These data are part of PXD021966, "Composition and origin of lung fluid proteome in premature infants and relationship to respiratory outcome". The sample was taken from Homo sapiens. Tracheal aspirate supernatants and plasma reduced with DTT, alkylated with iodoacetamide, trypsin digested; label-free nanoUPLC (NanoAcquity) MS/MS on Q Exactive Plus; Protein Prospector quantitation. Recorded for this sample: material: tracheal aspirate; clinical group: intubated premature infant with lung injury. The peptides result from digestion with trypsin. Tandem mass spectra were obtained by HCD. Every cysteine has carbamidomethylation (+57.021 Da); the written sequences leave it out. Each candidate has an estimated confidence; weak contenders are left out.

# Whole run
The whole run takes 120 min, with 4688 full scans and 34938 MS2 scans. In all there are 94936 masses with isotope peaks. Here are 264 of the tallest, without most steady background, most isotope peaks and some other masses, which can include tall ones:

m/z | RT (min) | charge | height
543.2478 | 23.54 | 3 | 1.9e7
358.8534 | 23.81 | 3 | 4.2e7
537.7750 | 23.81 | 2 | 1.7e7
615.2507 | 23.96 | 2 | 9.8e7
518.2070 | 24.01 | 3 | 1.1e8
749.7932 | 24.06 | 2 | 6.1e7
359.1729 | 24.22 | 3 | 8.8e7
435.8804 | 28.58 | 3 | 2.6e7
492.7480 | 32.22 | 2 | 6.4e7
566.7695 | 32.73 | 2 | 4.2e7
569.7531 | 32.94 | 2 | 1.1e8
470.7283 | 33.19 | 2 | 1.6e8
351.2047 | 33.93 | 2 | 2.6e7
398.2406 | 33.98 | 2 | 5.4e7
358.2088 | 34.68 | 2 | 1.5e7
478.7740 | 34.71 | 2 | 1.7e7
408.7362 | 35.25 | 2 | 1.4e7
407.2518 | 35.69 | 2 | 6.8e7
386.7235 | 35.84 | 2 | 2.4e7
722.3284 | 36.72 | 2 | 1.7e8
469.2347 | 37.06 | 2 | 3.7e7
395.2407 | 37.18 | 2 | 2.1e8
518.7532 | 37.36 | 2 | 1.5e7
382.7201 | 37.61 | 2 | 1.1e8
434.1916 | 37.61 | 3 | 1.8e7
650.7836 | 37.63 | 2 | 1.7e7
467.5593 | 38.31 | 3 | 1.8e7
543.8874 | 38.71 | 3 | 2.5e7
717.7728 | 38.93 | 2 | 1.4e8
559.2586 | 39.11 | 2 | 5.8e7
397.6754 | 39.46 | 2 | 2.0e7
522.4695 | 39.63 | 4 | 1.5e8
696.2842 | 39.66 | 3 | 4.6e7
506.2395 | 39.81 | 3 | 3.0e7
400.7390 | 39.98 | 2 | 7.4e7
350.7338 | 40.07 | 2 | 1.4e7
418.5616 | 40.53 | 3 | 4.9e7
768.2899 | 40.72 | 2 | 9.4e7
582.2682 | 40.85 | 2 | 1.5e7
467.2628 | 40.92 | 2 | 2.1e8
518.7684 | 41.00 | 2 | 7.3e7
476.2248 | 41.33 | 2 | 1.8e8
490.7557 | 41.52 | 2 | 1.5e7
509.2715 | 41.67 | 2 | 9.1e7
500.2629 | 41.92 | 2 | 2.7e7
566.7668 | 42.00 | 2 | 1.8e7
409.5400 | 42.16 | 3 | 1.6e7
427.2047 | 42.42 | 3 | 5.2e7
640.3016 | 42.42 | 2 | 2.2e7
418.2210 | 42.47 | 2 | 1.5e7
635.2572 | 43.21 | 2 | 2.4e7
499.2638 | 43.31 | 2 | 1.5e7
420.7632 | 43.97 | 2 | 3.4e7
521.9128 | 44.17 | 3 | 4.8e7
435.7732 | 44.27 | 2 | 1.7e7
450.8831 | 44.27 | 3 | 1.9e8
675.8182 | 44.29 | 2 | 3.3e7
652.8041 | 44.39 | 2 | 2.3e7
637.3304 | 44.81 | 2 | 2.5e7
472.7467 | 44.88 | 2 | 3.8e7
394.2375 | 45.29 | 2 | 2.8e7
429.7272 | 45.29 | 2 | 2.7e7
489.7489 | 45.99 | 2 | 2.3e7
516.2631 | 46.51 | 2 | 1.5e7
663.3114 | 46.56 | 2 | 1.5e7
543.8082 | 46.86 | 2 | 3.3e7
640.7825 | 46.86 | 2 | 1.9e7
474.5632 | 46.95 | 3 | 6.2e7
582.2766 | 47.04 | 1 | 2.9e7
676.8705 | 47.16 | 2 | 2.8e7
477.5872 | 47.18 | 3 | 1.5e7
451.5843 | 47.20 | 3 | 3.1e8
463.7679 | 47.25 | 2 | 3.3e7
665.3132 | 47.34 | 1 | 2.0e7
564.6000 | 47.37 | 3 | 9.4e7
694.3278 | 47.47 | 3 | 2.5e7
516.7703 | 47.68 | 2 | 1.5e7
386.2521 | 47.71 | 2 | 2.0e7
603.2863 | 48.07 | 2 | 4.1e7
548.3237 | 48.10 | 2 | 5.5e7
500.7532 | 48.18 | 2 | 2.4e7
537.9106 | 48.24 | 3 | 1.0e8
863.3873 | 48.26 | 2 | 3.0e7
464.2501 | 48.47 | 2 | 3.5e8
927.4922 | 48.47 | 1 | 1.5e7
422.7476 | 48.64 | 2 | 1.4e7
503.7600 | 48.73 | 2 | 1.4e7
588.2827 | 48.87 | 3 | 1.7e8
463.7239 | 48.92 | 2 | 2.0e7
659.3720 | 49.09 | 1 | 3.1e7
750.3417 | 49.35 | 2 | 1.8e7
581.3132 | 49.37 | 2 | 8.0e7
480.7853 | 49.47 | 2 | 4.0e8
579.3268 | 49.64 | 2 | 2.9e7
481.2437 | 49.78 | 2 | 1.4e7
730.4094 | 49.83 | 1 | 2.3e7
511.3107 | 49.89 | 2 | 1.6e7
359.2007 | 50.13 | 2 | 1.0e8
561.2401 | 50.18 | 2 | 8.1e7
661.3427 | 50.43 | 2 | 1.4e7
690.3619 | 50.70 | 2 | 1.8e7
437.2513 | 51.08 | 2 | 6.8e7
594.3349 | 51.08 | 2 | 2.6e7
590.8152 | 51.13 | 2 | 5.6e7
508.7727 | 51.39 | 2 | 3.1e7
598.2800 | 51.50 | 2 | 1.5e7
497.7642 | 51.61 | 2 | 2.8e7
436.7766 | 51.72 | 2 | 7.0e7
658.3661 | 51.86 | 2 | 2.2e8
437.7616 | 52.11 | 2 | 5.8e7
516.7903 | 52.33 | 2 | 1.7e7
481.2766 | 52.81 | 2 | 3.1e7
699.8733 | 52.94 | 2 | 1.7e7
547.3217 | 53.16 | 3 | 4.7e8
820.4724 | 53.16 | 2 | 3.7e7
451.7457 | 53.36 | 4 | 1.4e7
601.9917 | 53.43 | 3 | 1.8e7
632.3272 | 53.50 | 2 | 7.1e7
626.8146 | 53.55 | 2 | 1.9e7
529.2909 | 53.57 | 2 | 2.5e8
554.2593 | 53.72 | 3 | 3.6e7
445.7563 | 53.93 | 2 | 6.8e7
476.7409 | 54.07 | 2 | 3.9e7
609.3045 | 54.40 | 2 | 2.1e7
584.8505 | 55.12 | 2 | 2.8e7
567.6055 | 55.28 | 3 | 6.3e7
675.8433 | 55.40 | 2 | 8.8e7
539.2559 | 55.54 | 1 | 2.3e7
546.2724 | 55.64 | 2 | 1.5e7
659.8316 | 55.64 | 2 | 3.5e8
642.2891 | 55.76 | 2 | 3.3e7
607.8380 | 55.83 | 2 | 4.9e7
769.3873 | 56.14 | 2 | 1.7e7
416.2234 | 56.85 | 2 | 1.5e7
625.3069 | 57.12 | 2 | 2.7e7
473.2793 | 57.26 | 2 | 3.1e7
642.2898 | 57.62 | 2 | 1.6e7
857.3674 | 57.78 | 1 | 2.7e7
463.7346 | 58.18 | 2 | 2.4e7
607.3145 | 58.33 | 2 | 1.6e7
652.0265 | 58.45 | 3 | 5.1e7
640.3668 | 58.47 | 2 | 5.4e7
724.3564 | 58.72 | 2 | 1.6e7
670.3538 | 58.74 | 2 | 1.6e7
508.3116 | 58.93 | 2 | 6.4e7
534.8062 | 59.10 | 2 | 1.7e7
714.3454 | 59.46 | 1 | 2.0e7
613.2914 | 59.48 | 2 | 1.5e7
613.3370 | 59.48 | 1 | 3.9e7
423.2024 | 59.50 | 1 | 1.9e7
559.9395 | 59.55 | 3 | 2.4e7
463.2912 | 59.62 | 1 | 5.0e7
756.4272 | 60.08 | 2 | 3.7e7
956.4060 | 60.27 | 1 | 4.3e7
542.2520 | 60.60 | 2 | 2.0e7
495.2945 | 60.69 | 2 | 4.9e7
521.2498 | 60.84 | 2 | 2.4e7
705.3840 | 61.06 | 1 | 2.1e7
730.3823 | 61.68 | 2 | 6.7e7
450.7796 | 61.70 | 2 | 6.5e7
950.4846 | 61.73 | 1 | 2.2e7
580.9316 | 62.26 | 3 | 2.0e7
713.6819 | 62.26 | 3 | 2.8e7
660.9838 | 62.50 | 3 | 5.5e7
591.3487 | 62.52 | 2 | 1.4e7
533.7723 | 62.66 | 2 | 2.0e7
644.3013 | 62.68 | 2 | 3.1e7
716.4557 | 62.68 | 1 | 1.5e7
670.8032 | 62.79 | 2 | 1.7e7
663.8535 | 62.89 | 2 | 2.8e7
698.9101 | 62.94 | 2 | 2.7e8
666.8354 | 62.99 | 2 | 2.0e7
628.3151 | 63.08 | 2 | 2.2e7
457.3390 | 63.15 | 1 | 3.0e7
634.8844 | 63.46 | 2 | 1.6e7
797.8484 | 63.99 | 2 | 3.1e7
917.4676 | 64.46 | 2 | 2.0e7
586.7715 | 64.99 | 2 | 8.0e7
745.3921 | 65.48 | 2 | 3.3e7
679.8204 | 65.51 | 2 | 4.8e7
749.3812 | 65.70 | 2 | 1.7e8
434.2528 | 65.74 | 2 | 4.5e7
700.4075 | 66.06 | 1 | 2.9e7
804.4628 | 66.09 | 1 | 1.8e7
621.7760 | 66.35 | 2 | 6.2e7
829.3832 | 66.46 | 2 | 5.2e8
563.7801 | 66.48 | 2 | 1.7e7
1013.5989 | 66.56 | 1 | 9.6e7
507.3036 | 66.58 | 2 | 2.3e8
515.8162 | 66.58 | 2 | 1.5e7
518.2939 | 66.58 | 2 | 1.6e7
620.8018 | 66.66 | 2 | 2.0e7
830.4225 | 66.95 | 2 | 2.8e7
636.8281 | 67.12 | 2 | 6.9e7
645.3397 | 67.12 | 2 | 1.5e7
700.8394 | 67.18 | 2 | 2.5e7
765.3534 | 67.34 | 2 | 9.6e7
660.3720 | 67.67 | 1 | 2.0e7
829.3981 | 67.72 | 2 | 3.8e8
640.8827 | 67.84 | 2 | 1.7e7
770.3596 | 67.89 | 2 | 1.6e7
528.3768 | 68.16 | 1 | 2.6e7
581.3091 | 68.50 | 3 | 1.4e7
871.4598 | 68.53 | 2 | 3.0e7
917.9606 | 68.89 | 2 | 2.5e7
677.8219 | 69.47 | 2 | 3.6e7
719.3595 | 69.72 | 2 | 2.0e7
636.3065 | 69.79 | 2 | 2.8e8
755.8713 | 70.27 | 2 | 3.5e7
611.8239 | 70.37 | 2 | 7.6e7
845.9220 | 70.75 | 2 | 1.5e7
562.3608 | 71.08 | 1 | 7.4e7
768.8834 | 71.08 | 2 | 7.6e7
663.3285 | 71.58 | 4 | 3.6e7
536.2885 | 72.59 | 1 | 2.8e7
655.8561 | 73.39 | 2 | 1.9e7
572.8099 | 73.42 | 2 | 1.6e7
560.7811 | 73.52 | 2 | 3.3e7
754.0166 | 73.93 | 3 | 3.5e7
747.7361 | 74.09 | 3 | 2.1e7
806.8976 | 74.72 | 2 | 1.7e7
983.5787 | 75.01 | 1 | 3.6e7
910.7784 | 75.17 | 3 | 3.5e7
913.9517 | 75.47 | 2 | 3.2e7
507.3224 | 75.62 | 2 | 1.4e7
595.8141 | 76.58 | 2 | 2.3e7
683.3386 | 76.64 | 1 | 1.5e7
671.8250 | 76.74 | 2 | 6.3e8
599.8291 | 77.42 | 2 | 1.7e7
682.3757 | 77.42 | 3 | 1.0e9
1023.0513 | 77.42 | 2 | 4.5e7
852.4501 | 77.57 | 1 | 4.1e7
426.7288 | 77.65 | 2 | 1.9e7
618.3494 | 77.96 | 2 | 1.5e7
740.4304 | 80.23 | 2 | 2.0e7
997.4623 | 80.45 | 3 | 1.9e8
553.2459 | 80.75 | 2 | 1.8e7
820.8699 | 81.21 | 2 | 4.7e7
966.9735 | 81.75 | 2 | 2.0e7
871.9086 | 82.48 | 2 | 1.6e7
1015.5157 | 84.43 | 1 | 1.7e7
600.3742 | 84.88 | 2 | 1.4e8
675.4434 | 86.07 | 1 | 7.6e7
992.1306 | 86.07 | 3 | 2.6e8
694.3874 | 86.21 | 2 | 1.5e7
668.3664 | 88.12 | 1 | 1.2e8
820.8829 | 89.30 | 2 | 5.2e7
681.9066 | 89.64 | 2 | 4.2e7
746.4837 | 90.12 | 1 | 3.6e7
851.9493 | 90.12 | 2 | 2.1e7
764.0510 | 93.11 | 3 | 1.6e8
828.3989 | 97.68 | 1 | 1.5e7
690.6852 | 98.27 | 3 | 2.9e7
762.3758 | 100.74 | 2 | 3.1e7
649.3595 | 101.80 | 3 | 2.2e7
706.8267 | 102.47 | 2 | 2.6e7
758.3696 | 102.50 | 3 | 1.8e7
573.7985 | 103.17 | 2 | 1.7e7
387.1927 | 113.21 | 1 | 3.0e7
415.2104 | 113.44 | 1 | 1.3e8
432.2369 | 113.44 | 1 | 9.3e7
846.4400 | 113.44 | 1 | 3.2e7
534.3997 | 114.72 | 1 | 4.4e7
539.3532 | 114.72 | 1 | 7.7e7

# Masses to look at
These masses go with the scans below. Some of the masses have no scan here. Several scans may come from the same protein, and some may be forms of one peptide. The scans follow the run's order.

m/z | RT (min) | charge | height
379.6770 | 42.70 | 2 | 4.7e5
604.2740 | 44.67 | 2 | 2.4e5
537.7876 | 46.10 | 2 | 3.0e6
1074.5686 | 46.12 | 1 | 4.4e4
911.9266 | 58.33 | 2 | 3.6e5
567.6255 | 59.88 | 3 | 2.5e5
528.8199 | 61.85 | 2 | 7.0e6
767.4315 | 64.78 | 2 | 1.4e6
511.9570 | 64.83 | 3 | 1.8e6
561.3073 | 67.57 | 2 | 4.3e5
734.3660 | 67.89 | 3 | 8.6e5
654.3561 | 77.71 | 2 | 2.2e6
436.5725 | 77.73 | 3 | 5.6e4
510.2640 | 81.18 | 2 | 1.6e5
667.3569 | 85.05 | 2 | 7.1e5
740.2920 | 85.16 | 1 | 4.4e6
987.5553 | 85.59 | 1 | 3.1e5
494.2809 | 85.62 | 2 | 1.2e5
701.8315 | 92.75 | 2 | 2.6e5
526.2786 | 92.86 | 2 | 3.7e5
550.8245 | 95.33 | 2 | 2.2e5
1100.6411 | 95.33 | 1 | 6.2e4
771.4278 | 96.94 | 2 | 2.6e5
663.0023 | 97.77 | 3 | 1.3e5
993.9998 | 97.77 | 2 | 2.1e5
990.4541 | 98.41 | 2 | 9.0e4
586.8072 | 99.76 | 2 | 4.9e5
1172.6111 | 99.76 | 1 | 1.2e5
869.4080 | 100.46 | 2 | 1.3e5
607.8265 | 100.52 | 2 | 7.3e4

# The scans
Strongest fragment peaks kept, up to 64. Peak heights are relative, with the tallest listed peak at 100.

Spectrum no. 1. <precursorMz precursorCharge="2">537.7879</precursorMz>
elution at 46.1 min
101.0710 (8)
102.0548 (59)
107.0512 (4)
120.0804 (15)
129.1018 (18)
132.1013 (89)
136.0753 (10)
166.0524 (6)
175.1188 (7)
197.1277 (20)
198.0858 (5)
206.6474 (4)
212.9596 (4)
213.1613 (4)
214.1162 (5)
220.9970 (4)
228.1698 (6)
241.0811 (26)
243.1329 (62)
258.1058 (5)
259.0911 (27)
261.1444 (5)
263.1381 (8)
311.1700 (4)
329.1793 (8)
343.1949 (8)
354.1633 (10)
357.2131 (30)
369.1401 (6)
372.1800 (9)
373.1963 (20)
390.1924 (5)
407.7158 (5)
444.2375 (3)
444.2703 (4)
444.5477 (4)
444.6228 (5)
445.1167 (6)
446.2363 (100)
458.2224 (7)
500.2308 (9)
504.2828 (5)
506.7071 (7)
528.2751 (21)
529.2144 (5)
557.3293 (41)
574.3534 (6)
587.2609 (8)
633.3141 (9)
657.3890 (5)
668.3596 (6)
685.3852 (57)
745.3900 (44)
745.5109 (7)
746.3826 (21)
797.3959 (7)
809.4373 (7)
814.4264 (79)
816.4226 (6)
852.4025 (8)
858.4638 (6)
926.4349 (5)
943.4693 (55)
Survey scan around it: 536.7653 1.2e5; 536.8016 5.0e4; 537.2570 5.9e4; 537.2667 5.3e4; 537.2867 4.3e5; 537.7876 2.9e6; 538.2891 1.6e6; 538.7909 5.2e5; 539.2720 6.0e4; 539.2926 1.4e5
Fragment assignments:
101.0710 imm Q
102.0548 imm E
132.1013 y1
214.1162 b4-NH3^2
228.1698 b2
241.0811 EE-H2O internal
243.1329 y2-H2O
258.1058 QE internal
259.0911 EE internal
261.1444 y2
311.1700 SLQ-H2O internal
329.1793 SLQ internal
343.1949 b6^2
357.2131 b3
372.1800 y3-H2O
390.1924 y3
407.7158 b7^2
444.2375 b4
458.2224 ESLQ internal
500.2308 y4-H2O
557.3293 b5
657.3890 a6
668.3596 b6-NH3
685.3852 b6
797.3959 b7-NH3
814.4264 b7
926.4349 b8-NH3
943.4693 b8
Top hit: KVESLQEEI
Probability: 0.99

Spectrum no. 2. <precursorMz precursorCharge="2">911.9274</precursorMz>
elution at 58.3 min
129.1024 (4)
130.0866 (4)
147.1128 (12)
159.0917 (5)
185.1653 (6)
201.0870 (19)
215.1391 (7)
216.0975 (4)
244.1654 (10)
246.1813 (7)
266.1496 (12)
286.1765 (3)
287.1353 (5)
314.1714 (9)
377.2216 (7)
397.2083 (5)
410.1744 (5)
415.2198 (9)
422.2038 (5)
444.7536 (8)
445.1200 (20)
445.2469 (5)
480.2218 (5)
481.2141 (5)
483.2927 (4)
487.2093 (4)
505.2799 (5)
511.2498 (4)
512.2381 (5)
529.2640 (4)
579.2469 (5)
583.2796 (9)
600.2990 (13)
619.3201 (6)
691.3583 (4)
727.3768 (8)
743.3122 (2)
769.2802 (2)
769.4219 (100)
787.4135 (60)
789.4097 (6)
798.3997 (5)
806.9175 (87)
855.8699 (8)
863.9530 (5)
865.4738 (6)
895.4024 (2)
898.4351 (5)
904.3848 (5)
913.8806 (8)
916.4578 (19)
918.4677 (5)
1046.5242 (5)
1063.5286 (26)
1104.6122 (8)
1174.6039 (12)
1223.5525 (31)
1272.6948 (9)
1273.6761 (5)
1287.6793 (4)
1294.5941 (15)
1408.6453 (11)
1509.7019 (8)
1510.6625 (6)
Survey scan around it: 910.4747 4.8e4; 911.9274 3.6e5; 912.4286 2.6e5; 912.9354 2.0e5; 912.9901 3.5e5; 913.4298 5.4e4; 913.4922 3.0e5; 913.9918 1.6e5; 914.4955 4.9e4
Fragment assignments:
129.1024 y1-H2O
130.0866 y1-NH3
147.1128 y1
201.0870 b2
215.1391 IT internal
216.0975 TN internal
246.1813 y2
286.1765 a3
287.1353 TNA internal
314.1714 b3
377.2216 y3
397.2083 b4-H2O
415.2198 b4
505.2799 y4
511.2498 b5-H2O
512.2381 b5-NH3
529.2640 b5
600.2990 b6
619.3201 y5
787.4135 y7
916.4578 y8
1063.5286 y9
1223.5525 y10
1294.5941 y11
1408.6453 y12
Top hit: AEITNACFEPANQMVK
Probability: 0.99

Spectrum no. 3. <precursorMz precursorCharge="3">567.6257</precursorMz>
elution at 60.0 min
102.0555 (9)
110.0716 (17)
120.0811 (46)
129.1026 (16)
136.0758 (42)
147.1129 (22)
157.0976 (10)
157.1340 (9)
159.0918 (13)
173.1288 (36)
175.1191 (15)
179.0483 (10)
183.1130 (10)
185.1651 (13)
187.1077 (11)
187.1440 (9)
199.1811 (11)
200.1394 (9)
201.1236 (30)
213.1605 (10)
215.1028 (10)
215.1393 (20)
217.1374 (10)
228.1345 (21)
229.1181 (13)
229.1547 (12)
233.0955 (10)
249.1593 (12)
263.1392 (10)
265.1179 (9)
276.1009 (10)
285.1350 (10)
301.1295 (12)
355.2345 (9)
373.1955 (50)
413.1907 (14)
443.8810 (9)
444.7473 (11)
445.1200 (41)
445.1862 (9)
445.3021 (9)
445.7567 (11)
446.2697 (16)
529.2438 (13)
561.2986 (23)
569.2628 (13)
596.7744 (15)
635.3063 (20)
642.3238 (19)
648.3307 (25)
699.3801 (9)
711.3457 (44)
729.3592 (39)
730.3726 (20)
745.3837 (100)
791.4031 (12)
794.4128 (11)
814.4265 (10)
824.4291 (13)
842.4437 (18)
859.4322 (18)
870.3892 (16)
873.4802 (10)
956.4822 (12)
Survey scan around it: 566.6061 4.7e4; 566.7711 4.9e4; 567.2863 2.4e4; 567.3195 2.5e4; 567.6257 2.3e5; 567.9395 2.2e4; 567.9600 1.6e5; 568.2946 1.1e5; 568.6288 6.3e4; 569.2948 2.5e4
Fragment assignments:
102.0555 imm E
110.0716 imm H
136.0758 imm Y
173.1288 LS-CO internal
175.1191 y1
183.1130 LS-H2O internal
200.1394 LN-CO internal
201.1236 LS internal
228.1345 LN internal
229.1181 LD internal
301.1295 b2
373.1955 y7^2
529.2438 b4
561.2986 y5
642.3238 b5
648.3307 y6
711.3457 b6-H2O
729.3592 b6
745.3837 y7
824.4291 b7-H2O
842.4437 b7
859.4322 y8
956.4822 b8
Top hit: HYLDLSLNPSGEVTR
Probability: 0.99

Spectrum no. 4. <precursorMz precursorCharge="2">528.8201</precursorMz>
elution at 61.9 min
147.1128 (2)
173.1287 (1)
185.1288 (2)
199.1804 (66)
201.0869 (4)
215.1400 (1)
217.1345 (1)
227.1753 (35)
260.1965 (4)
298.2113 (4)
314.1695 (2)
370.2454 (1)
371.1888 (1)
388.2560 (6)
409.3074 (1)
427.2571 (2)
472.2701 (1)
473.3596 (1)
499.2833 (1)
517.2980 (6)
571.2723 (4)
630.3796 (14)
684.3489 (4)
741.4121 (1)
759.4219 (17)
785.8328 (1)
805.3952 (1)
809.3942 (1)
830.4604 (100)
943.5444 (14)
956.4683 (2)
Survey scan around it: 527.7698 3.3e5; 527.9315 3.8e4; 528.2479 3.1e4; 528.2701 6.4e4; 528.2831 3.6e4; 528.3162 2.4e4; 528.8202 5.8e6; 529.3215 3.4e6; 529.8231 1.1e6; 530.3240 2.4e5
Fragment assignments:
147.1128 y1
185.1288 LA internal
199.1804 a2
201.0869 AE internal
227.1753 b2
260.1965 y2
298.2113 b3
314.1695 LAE internal
370.2454 y3-H2O
371.1888 LEQ internal
388.2560 y3
427.2571 b4
472.2701 y8^2
499.2833 y4-H2O
517.2980 y4
630.3796 y5
741.4121 y6-H2O
759.4219 y6
830.4604 y7
943.5444 y8
Top hit: LLAELEQLK
Probability: 0.99

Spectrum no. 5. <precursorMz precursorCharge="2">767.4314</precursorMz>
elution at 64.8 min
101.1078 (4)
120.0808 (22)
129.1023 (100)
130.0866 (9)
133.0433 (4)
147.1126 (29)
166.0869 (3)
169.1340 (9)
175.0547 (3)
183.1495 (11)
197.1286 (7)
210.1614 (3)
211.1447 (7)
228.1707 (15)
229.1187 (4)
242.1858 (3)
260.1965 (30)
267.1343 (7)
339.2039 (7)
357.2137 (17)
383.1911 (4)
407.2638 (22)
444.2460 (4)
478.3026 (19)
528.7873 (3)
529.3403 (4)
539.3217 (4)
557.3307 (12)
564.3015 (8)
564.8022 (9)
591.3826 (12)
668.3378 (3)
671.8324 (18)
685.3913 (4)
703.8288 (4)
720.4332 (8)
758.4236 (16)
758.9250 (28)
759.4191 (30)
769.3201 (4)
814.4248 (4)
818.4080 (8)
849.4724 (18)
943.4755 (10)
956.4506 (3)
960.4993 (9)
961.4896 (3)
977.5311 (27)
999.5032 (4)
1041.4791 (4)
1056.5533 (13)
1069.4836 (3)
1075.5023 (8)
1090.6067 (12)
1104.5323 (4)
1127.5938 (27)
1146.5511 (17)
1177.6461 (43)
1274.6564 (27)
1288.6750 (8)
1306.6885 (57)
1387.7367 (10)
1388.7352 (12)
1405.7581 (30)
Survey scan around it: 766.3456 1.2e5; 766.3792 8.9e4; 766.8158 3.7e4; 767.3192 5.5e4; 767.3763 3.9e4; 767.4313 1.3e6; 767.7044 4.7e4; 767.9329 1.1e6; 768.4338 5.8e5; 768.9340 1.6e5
Compared with scan 1, the neutral mass is about 459.29 Da heavier. The peaks in common include that scan's b2, b3, b4, b5, b6, b7 and b8. Moved by the same mass: scan 1's y1 to 591.3826 (y5 here), y2 to 720.4332 (y6 here), y3 to 849.4724 (y7 here).
Fragment assignments:
101.1078 a1
120.0808 imm F
129.1023 y1-H2O
130.0866 y1-NH3
147.1126 y1
210.1614 b2-H2O
211.1447 b2-NH3
228.1707 b2
229.1187 VE internal
242.1858 y2-H2O
260.1965 y2
339.2039 b3-H2O
357.2137 b3
407.2638 y3
444.2460 b4
478.3026 y4
528.7873 b9^2
539.3217 b5-H2O
557.3307 b5
564.3015 b10^2
564.8022 b10^2 13C
591.3826 y5
685.3913 b6
720.4332 y6
758.4236 p-H2O^2
758.9250 p-NH3^2
814.4248 b7
849.4724 y7
943.4755 b8
960.4993 y8-NH3
977.5311 y8
1056.5533 b9
1090.6067 y9
1127.5938 b10
1177.6461 y10
1274.6564 b11
1288.6750 y11-H2O
1306.6885 y11
1387.7367 b12
1388.7352 y12-NH3
1405.7581 y12
Top hit: KVESLQEEIAFLK
Probability: 0.99

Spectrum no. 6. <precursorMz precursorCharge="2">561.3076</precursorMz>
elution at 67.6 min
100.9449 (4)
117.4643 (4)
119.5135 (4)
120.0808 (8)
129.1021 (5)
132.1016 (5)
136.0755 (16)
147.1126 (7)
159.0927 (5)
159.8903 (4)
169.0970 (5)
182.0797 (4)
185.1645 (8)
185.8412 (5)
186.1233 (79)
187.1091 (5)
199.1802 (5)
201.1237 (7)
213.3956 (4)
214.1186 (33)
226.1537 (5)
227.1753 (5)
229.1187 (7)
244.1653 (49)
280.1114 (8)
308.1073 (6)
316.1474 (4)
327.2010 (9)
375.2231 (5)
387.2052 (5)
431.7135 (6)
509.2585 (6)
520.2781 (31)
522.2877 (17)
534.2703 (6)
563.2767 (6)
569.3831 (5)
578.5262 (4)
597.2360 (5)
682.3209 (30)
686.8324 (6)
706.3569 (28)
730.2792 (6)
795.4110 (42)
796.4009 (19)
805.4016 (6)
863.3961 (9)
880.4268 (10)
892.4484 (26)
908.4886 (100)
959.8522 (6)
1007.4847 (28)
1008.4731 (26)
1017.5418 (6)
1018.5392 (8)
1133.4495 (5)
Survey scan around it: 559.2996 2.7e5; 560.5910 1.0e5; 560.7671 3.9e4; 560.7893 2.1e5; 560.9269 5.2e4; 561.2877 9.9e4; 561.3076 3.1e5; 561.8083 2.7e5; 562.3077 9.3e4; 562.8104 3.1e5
Fragment assignments:
120.0808 imm F
129.1021 y1-H2O
147.1126 y1
186.1233 a2
199.1802 LI-CO internal
201.1237 ID-CO internal
214.1186 b2
227.1753 LI internal
229.1187 ID internal
280.1114 CF-CO internal
308.1073 CF internal
327.2010 b3
375.2231 y3
387.2052 LIC internal
522.2877 y4
534.2703 LICF internal
682.3209 y5
795.4110 y6
908.4886 y7
Top hit: NVLICFIDK
Probability: 0.99

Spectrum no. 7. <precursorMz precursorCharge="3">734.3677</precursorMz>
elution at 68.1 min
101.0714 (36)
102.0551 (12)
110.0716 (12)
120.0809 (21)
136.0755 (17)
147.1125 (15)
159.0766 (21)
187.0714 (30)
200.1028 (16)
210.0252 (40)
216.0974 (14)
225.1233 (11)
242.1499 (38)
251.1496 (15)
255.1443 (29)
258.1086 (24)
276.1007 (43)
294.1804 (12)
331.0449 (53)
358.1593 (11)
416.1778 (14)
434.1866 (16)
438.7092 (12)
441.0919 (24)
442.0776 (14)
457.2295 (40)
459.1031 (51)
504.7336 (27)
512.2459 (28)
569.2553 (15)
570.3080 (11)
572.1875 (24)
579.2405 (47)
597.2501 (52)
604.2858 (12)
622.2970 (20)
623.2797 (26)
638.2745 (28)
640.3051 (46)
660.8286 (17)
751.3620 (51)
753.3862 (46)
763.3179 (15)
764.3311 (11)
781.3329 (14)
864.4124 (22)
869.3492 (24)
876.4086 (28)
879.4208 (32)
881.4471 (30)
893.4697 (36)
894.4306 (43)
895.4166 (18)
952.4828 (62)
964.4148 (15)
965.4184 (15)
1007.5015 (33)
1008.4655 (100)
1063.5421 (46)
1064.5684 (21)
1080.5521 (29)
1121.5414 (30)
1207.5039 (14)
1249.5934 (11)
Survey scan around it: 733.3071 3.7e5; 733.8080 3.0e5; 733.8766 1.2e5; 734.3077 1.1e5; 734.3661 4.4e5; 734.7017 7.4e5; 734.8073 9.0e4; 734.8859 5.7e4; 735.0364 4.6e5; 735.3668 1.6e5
Fragment assignments:
101.0714 imm Q
102.0551 imm E
110.0716 imm H
251.1496 b2
255.1443 y2
504.7336 b8^2
512.2459 y4
622.2970 y5-H2O
623.2797 y5-NH3
638.2745 b5
640.3051 y5
660.8286 b11^2
751.3620 b6
753.3862 y6
864.4124 y7-NH3
879.4208 b7
881.4471 y7
952.4828 y8
1008.4655 b8
1080.5521 y9
1121.5414 b9
1249.5934 b10
Top hit: LHEEEIQELQAQIQEQHV
Probability: 0.99

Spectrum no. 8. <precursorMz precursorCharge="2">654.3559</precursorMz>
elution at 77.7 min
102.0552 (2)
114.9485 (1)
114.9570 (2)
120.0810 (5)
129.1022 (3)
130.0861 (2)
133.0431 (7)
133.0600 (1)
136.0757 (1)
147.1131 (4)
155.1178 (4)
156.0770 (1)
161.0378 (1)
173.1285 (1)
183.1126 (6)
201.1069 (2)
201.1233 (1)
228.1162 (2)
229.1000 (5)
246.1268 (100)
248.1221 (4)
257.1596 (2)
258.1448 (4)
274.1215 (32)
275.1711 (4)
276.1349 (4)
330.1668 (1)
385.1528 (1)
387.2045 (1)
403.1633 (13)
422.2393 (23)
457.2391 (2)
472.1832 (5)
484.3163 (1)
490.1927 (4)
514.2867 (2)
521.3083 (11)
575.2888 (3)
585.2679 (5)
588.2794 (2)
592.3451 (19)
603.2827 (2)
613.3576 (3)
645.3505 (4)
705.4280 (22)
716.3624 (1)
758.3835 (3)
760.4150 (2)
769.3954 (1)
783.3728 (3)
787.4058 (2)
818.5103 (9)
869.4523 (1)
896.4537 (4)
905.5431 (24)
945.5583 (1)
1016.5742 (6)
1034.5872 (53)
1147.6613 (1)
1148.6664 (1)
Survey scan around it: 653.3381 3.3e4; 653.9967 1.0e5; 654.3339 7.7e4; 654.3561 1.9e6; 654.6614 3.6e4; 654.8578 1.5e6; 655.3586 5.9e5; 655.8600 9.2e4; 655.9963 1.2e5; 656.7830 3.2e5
Fragment assignments:
102.0552 imm E
120.0810 imm F
129.1022 y1-H2O
130.0861 y1-NH3
133.0431 a1
147.1131 y1
173.1285 SL-CO internal
183.1126 SL-H2O internal
201.1233 SL internal
246.1268 a2
257.1596 y2-H2O
258.1448 y2-NH3
274.1215 b2
275.1711 y2
276.1349 FQ internal
330.1668 IES internal
385.1528 b3-H2O
403.1633 b3
422.2393 y3
472.1832 b4-H2O
490.1927 b4
521.3083 y4
575.2888 a5
585.2679 b5-H2O
592.3451 y5
603.2827 b5
645.3505 p-H2O^2
705.4280 y6
716.3624 b6
769.3954 b7-H2O
787.4058 b7
818.5103 y7
905.5431 y8
1016.5742 y9-H2O
1034.5872 y9
1147.6613 y10
1148.6664 y10 13C
Top hit: CIESLIAVFQK
Probability: 0.99

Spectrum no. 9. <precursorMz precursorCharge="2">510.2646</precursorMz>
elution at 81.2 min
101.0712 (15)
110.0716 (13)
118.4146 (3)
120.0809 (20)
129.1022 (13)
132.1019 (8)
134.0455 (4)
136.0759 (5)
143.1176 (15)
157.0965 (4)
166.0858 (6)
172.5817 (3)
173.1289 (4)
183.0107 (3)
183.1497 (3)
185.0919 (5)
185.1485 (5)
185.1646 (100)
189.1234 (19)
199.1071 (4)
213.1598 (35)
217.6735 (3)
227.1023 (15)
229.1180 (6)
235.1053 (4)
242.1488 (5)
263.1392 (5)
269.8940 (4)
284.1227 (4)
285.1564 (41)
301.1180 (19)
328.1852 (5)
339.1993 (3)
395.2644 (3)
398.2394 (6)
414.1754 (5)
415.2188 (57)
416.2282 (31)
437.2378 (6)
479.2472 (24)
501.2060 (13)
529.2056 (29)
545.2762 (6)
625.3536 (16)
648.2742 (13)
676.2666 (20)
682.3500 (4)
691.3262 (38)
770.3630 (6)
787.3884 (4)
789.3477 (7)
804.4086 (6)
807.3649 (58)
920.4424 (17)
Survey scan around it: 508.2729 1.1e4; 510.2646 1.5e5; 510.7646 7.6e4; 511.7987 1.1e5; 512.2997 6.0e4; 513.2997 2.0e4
Fragment assignments:
110.0716 imm H
120.0809 imm F
132.1019 y1
185.1646 a2
213.1598 b2
328.1852 b3
414.1754 FEH internal
416.2282 y3
529.2056 DFEH internal
545.2762 y4
789.3477 y6-H2O
807.3649 y6
920.4424 y7
Top hit: VLDFEHFL
Probability: 0.99

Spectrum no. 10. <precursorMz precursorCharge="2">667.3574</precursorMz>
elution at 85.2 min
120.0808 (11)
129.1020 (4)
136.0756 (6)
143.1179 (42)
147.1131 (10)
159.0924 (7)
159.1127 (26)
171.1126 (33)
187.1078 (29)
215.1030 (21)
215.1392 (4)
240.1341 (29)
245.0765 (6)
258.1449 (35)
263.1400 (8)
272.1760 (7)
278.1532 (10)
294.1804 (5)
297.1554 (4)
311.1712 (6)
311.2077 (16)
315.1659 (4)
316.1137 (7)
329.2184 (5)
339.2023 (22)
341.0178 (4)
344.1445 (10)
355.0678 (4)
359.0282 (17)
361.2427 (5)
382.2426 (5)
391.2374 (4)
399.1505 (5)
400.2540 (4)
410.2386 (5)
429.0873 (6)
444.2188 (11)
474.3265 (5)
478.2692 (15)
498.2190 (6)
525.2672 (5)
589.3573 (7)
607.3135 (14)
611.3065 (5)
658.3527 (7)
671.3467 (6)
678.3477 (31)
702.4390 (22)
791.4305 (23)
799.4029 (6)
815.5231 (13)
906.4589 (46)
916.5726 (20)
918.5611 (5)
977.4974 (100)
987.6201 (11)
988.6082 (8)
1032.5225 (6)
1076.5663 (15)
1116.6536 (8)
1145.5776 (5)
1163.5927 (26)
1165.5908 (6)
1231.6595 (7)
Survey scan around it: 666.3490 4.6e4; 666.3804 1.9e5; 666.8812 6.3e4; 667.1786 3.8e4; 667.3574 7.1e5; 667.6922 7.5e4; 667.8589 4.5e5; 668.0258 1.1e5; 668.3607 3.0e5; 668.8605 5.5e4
Fragment assignments:
129.1020 y1-H2O
143.1179 a2
147.1131 y1
159.1127 SV-CO internal
171.1126 b2
187.1078 SV internal
240.1341 b3-H2O
258.1449 b3
278.1532 y2
339.2023 b4-H2O
391.2374 y3
410.2386 b5-H2O
478.2692 y4
525.2672 b6-H2O
607.3135 y5
658.3527 p-H2O^2
678.3477 y6
791.4305 y7
906.4589 y8
977.4974 y9
1076.5663 y10
1145.5776 y11-H2O
1163.5927 y11
Top hit: GLSVADLAESIMK
Probability: 0.99

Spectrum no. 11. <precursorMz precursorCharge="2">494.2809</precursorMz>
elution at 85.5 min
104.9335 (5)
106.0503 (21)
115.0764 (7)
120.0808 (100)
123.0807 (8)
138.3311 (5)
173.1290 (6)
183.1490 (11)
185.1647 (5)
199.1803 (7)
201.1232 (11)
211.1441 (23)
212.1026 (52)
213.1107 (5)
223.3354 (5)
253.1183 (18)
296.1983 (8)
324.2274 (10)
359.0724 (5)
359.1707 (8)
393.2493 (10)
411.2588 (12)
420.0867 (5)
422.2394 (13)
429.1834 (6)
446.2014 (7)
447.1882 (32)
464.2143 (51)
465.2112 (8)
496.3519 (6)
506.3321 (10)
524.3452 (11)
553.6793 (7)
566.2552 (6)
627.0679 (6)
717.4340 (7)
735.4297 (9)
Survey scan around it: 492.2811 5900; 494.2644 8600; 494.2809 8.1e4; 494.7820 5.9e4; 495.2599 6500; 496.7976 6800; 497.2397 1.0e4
Fragment assignments:
106.0503 y1
120.0808 imm F
173.1290 a2
183.1490 LP-CO internal
201.1232 b2
211.1441 LP internal
212.1026 PN internal
253.1183 y2
296.1983 b3-H2O
324.2274 LPL internal
359.1707 PNF internal
393.2493 b4-H2O
411.2588 b4
422.2394 PLPN internal
446.2014 y4-H2O
447.1882 y4-NH3
464.2143 y4
496.3519 a5
506.3321 b5-H2O
524.3452 b5
717.4340 b7-H2O
Top hit: ISLPLPNFS
Probability: 0.99

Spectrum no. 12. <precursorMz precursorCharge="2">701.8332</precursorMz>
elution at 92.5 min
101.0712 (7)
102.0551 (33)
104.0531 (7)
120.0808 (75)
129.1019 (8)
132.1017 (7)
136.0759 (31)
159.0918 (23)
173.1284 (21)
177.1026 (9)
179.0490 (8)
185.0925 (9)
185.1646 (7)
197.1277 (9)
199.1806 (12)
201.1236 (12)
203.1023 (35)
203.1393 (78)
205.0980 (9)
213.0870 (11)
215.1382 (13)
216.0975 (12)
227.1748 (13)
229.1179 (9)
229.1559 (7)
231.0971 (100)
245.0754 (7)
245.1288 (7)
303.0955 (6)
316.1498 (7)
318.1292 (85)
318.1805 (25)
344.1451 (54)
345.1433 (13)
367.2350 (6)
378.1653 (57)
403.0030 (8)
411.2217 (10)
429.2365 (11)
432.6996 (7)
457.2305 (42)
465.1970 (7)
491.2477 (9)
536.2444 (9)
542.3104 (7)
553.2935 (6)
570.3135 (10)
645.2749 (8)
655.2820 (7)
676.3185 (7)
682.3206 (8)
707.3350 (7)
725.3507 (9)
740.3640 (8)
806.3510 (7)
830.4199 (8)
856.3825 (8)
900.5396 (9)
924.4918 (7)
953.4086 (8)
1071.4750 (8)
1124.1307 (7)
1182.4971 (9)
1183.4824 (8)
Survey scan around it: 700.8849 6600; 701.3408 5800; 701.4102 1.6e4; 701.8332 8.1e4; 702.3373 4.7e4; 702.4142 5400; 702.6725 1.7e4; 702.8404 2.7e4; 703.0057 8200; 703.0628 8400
Fragment assignments:
102.0551 imm E
104.0531 imm M
120.0808 imm F
203.1023 a2
203.1393 y2
213.0870 b2-H2O
231.0971 b2
378.1653 b3
491.2477 b4
707.3350 b6-H2O
725.3507 b6
856.3825 b7
953.4086 b8-NH3
1071.4750 b9
1182.4971 b10-H2O
1183.4824 b10-NH3
Top hit: TEFLSFMNTELA
Probability: 0.99

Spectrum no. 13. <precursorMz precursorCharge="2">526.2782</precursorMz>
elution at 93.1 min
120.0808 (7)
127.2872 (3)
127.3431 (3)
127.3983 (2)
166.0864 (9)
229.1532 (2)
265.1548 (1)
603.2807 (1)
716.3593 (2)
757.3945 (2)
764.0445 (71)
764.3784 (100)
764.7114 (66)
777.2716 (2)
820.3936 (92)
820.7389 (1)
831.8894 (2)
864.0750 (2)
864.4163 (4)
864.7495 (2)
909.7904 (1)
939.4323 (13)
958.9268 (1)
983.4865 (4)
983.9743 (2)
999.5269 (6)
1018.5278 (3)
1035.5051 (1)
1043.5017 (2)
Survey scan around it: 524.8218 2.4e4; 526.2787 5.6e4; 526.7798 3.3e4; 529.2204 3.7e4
Against scan 8, this peptide measures about 256.16 Da lighter. Shared peaks include that scan's b5 and b6. Shifted by that mass: scan 8's y3 to 166.0864 (y1 here), y4 to 265.1548 (y2 here).
Fragment assignments:
120.0808 imm F
166.0864 y1
265.1548 y2
603.2807 b5
716.3593 b6
Top hit: CIESLIAVF
Probability: 0.80

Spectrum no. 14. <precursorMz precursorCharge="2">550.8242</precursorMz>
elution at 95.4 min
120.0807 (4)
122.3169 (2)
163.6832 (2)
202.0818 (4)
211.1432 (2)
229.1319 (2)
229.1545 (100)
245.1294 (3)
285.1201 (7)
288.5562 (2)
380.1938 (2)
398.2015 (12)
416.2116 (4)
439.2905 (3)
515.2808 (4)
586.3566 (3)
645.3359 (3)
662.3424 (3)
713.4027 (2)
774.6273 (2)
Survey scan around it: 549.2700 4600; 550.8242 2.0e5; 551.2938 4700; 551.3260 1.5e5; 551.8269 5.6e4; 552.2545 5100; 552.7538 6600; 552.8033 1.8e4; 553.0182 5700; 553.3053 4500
Fragment assignments:
120.0807 imm F
202.0818 b2
211.1432 y2-H2O
229.1545 y2
245.1294 FP internal
285.1201 b3-H2O
398.2015 b4-H2O
416.2116 b4
439.2905 y4
515.2808 b5
586.3566 y5
662.3424 b6
Top hit: NSTIVFPLPI
Probability: 0.99

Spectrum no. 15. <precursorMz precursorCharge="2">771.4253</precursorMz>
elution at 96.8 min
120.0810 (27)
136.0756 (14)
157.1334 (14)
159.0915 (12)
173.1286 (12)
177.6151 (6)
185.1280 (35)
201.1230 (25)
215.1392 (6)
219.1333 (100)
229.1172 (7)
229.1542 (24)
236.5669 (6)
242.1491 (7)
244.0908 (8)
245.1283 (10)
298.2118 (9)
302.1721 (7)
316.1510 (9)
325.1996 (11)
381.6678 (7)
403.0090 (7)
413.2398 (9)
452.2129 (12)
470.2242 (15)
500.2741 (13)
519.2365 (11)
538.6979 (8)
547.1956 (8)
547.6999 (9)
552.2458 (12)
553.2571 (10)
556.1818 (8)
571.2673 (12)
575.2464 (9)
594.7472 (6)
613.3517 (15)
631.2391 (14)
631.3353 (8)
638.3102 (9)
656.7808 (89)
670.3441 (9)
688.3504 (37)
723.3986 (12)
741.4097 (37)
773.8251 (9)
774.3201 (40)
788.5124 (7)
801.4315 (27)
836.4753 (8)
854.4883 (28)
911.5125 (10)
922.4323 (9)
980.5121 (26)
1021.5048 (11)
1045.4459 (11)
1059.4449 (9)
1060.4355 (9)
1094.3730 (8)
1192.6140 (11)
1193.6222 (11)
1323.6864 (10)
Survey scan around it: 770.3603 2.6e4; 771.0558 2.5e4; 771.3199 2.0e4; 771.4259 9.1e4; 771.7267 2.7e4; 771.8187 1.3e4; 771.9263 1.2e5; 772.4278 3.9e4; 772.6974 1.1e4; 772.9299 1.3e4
Fragment assignments:
157.1334 a2
185.1280 b2
201.1230 y2-H2O
215.1392 LT internal
219.1333 y2
229.1172 LD internal
242.1491 LQ internal
298.2118 b3
302.1721 SLT internal
316.1510 LDS internal
413.2398 b4
500.2741 b5
613.3517 b6
631.3353 y6
670.3441 y7-H2O
688.3504 y7
723.3986 b7-H2O
741.4097 b7
801.4315 y8
836.4753 b8-H2O
854.4883 b8
911.5125 b9
1192.6140 b12-H2O
1193.6222 b12-NH3
Top hit: ALLDSLQLGPDSLTV
Probability: 0.99

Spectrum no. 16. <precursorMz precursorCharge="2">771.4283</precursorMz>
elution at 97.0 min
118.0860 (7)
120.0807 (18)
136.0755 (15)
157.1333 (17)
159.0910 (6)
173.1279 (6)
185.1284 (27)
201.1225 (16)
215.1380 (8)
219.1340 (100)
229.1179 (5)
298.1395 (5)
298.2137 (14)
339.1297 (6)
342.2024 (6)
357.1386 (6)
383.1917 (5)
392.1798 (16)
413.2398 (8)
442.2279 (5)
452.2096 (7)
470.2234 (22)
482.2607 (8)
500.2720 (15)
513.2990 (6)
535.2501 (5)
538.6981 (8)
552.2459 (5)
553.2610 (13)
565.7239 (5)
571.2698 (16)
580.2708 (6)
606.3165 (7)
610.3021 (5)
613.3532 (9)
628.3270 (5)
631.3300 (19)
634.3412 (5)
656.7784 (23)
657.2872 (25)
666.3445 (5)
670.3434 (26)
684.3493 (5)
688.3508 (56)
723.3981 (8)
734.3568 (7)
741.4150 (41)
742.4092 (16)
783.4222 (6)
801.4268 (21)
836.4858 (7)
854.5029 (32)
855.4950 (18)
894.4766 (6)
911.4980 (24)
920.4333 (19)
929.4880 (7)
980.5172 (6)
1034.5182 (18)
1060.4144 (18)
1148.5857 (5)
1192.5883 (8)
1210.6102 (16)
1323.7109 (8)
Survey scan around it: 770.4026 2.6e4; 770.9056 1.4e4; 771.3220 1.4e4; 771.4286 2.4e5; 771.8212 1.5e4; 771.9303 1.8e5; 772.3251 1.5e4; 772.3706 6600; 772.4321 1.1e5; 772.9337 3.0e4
The same precursor as scan 15 and at about the same time. Shared peaks include that scan's b5, b6, b7, b8, y2, y6, y7 and y8.
Fragment assignments:
118.0860 y1
157.1333 a2
185.1284 b2
201.1225 y2-H2O
215.1380 LT internal
219.1340 y2
229.1179 LD internal
298.2137 b3
342.2024 LLD internal
357.1386 GPDS internal
383.1917 LGPD internal
413.2398 b4
482.2607 b5-H2O
500.2720 b5
613.3532 b6
631.3300 y6
670.3434 y7-H2O
688.3508 y7
723.3981 b7-H2O
741.4150 b7
783.4222 y8-H2O
801.4268 y8
836.4858 b8-H2O
854.5029 b8
929.4880 y9
1323.7109 b13
Top hit: ALLDSLQLGPDSLTV
Probability: 0.99

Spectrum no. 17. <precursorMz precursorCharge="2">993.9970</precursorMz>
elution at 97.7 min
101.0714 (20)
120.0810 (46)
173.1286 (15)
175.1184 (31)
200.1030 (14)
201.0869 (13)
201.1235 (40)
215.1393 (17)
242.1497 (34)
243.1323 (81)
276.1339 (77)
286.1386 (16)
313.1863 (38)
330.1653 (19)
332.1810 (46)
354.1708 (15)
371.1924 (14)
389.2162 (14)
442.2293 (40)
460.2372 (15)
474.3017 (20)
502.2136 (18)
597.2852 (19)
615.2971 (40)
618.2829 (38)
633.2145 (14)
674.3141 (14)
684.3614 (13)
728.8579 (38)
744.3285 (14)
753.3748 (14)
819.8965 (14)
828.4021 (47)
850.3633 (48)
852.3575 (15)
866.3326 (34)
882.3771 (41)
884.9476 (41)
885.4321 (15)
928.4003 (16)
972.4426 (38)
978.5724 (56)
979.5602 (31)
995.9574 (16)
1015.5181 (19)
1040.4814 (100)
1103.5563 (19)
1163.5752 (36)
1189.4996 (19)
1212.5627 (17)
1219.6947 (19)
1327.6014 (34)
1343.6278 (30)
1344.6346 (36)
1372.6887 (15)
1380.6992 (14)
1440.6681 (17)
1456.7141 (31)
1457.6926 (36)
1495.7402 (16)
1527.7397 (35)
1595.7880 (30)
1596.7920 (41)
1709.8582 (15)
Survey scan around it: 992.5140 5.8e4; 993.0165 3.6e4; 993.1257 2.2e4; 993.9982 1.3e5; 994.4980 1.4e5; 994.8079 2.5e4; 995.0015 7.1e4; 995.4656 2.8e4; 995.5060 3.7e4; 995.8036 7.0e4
Fragment assignments:
101.0714 imm Q
173.1286 a2
201.0869 y2-H2O
201.1235 b2
286.1386 GDL internal
313.1863 QIA internal
330.1653 b3
332.1810 y3
371.1924 QLE internal
442.2293 y4-H2O
460.2372 y4
502.2136 b5
597.2852 b6-H2O
615.2971 b6
728.8579 b13^2
744.3285 b7
819.8965 b15-NH3^2
828.4021 b15^2
884.9476 b16^2
885.4321 y16-NH3^2
972.4426 b9
1343.6278 b12
1344.6346 b12 13C
1372.6887 y12
1456.7141 b13
1527.7397 b14
Top hit: SLEGDLEDLKDQIAQLEA
Probability: 0.99

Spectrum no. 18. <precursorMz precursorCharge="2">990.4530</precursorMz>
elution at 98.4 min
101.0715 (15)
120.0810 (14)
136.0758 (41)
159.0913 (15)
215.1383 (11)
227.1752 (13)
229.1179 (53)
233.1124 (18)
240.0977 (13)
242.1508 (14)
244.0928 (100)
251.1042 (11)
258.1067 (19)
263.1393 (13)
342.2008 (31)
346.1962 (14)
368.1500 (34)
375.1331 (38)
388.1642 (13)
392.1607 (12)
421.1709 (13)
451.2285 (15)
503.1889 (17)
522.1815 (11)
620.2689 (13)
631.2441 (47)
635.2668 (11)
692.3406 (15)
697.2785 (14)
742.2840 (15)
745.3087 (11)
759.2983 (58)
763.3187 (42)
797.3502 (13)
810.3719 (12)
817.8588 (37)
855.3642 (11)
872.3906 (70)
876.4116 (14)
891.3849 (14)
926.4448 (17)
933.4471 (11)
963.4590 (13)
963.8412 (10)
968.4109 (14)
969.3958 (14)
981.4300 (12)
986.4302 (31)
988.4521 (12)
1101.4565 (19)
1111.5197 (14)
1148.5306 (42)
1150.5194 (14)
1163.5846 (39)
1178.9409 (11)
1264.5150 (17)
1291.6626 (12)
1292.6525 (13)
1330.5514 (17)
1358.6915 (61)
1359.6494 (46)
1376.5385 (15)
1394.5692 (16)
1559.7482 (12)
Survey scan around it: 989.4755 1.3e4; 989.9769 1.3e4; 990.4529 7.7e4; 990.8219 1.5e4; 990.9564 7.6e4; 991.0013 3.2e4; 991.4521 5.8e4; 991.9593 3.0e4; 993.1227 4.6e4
Fragment assignments:
101.0715 imm Q
136.0758 imm Y
233.1124 y2
244.0928 b2
342.2008 LLD internal
346.1962 y3
375.1331 b3
388.1642 QMQ internal
421.1709 YEQ internal
503.1889 b4
522.1815 NDYE internal
631.2441 b5
742.2840 b6-NH3
759.2983 b6
855.3642 b7-NH3
872.3906 b7
968.4109 b8-H2O
969.3958 b8-NH3
981.4300 p-H2O^2
986.4302 b8
1101.4565 b9
1264.5150 b10
1376.5385 b11-NH3
Top hit: DQMQQQLNDYEQLLDV
Probability: 0.99

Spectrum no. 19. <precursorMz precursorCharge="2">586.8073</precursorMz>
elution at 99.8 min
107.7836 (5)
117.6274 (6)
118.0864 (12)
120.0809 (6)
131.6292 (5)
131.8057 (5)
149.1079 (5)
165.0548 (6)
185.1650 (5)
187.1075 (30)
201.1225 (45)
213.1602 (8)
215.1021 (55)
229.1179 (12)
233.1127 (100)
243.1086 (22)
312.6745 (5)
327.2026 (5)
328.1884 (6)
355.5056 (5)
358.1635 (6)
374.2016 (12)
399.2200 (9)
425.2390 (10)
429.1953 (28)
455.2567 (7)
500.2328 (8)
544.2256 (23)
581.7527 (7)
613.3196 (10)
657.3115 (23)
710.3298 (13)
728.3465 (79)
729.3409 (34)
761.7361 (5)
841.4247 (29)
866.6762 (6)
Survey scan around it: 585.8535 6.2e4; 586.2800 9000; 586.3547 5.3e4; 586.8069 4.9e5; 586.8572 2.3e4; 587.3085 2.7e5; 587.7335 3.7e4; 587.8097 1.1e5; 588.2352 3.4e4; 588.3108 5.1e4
Fragment assignments:
118.0864 y1
185.1650 LV-CO internal
201.1225 a2
213.1602 LV internal
215.1021 y2-H2O
229.1179 b2
233.1127 y2
328.1884 LVD internal
358.1635 DEL internal
429.1953 LADE internal
544.2256 b5
657.3115 b6
710.3298 b7-H2O
728.3465 b7
841.4247 b8
Top hit: DLADELALVDV
Probability: 0.99

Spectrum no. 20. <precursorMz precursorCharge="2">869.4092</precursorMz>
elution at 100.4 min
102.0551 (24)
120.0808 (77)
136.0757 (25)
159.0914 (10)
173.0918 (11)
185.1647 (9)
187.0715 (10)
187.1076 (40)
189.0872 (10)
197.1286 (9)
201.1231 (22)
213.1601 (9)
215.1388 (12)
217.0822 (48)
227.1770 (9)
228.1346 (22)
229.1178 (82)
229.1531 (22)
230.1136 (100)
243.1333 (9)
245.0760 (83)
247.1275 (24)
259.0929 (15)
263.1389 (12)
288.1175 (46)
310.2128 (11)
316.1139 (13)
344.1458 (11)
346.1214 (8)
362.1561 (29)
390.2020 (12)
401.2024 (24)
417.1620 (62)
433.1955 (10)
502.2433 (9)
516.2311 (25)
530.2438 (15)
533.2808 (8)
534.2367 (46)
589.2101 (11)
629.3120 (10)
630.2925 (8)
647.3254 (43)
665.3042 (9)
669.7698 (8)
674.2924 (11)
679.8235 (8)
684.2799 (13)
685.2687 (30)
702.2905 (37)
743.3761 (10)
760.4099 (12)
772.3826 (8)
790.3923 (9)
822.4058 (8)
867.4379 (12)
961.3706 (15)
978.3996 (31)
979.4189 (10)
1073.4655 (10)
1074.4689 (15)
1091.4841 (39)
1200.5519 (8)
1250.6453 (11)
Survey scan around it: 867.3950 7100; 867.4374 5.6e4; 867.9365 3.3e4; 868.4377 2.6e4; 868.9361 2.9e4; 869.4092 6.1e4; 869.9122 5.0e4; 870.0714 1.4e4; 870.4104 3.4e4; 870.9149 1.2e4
Fragment assignments:
102.0551 imm E
120.0808 imm F
173.0918 TA internal
187.0715 AD internal
189.0872 a2
197.1286 IT-H2O internal
215.1388 IT internal
217.0822 b2
227.1770 II internal
228.1346 NL internal
229.1178 y2-H2O
243.1333 EI internal
245.0760 DE internal
247.1275 y2
259.0929 EE internal
288.1175 TAD internal
316.1139 ADE internal
344.1458 y3-H2O
346.1214 b3
362.1561 y3
390.2020 LFE internal
401.2024 ITAD internal
417.1620 TADE internal
433.1955 y4
516.2311 y5-H2O
534.2367 y5
589.2101 b5
629.3120 y6-H2O
647.3254 y6
684.2799 b6-H2O
685.2687 b6-NH3
702.2905 b6
760.4099 y7
961.3706 b8-NH3
978.3996 b8
1073.4655 b9-H2O
1074.4689 b9-NH3
1091.4841 b9
Top hit: SEEENLFEIITADEV
Probability: 0.99

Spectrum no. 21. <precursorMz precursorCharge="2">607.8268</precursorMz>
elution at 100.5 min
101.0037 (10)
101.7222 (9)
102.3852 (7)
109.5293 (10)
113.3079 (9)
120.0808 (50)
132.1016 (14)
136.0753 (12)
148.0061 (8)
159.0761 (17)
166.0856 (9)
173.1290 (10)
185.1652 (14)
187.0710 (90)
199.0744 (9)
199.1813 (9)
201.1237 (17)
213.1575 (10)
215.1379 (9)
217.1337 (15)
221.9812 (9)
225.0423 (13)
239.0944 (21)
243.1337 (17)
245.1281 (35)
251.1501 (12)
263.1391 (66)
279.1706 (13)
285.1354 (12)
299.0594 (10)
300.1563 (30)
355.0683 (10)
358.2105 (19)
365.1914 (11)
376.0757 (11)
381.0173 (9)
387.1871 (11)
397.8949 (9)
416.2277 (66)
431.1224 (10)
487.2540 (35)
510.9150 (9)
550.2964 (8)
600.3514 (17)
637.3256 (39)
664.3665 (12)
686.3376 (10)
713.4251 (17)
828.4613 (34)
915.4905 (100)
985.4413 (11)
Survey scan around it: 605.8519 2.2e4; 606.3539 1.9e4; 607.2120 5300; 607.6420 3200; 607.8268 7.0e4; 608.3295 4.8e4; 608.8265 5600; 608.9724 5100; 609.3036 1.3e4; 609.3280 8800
Fragment assignments:
120.0808 imm F
132.1016 y1
159.0761 a2
173.1290 LS-CO internal
187.0710 b2
201.1237 LS internal
251.1501 LH internal
279.1706 y2
285.1354 HF internal
300.1563 b3
387.1871 b4
416.2277 y3
600.3514 y5
686.3376 b7
713.4251 y6
828.4613 y7
915.4905 y8
Top hit: DALSDLALHFL
Probability: 0.99

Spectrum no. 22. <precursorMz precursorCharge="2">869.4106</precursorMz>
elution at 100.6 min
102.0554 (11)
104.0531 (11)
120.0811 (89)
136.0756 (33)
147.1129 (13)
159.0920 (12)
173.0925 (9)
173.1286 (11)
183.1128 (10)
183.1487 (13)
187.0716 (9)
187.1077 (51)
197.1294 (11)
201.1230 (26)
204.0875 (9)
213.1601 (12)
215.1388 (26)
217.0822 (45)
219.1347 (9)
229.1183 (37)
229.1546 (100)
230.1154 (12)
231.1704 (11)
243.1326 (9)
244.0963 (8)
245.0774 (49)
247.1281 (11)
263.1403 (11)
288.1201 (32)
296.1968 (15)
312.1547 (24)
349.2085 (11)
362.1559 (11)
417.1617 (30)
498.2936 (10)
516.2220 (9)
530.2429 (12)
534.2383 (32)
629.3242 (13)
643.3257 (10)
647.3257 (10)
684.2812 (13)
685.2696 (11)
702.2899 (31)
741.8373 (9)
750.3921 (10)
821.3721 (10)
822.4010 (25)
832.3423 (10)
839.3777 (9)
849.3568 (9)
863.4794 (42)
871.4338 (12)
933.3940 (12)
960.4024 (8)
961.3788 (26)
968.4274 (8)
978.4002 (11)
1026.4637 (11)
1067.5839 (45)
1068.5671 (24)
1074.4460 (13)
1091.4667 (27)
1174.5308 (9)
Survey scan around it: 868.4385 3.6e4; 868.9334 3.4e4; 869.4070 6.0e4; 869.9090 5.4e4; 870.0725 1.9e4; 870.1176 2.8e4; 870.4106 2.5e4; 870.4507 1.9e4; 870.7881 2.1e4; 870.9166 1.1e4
Same precursor as scan 20 and at about the same time. Recurring here: scan 20's b2, b6, b8, y2, y3, y5 and y6.
Fragment assignments:
102.0554 imm E
120.0811 imm F
217.0822 b2
229.1183 y2-H2O
247.1281 y2
288.1201 TAD internal
362.1559 y3
417.1617 TADE internal
516.2220 y5-H2O
534.2383 y5
647.3257 y6
684.2812 b6-H2O
685.2696 b6-NH3
702.2899 b6
832.3423 b7-NH3
849.3568 b7
871.4338 y8-H2O
960.4024 b8-H2O
961.3788 b8-NH3
978.4002 b8
1074.4460 b9-NH3
Top hit: SEEENLFEIITADEV
Probability: 0.99

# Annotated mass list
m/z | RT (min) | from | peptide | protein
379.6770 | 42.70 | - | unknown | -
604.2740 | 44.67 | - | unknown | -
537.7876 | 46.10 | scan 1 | KVESLQEEI | VIM
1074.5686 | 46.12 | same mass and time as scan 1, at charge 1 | KVESLQEEI | VIM
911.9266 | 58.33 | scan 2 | AEITNACFEPANQMVK | TUBA1B (or a close relative)
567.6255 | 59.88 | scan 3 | HYLDLSLNPSGEVTR | ALCAM
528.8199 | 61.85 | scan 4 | LLAELEQLK | VIM
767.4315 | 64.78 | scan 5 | KVESLQEEIAFLK | VIM
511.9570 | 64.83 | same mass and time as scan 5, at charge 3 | KVESLQEEIAFLK | VIM
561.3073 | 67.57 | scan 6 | NVLICFIDK | HLA-DRA
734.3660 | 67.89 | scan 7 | LHEEEIQELQAQIQEQHV | VIM
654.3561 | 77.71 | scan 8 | CIESLIAVFQK | S100A11
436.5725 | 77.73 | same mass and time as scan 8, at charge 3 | CIESLIAVFQK | S100A11
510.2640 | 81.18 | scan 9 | VLDFEHFL | MYL6
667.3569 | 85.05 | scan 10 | GLSVADLAESIMK | LDHA
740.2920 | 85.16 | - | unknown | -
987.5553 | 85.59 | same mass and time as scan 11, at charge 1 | ISLPLPNFS | VIM
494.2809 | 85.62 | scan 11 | ISLPLPNFS | VIM
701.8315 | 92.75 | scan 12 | TEFLSFMNTELA | S100A11
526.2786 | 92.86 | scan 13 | CIESLIAVF (uncertain) | S100A11, if the peptide is right
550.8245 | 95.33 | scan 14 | NSTIVFPLPI | STOM
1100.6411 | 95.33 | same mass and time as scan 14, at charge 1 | NSTIVFPLPI | STOM
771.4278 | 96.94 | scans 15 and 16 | ALLDSLQLGPDSLTV | GANAB
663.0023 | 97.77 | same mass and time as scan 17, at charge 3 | SLEGDLEDLKDQIAQLEA | LMNB1
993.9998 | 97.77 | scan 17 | SLEGDLEDLKDQIAQLEA | LMNB1
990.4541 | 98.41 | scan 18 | DQMQQQLNDYEQLLDV | LMNB1
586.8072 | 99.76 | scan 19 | DLADELALVDV | LDHA (or a close relative)
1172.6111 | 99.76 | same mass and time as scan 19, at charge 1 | DLADELALVDV | LDHA (or a close relative)
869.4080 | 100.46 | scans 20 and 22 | SEEENLFEIITADEV | PLEK
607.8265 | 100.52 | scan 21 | DALSDLALHFL | CCT4

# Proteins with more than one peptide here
- Scans 1, 4, 5, 7 and 11: 5 peptides of Vimentin (VIM, P08670). These scans cover residues 131-139, 223-235, 237-254 and 411-419 of its 466 residues.
- Scans 8 and 12: 2 peptides of Protein S100-A11 (S100A11, P31949). These scans cover residues 13-23 and 37-48 of its 105 residues. Scan 13 may belong here too.
- Scans 10 and 19: 2 peptides of L-lactate dehydrogenase A chain (LDHA, P00338). These scans cover residues 43-53 and 253-265 of its 332 residues. 1 of the peptides could also come from a close relative.
- Scans 17 and 18: 2 peptides of Lamin-B1 (LMNB1, P20700). These scans cover residues 158-175 and 351-366 of its 586 residues.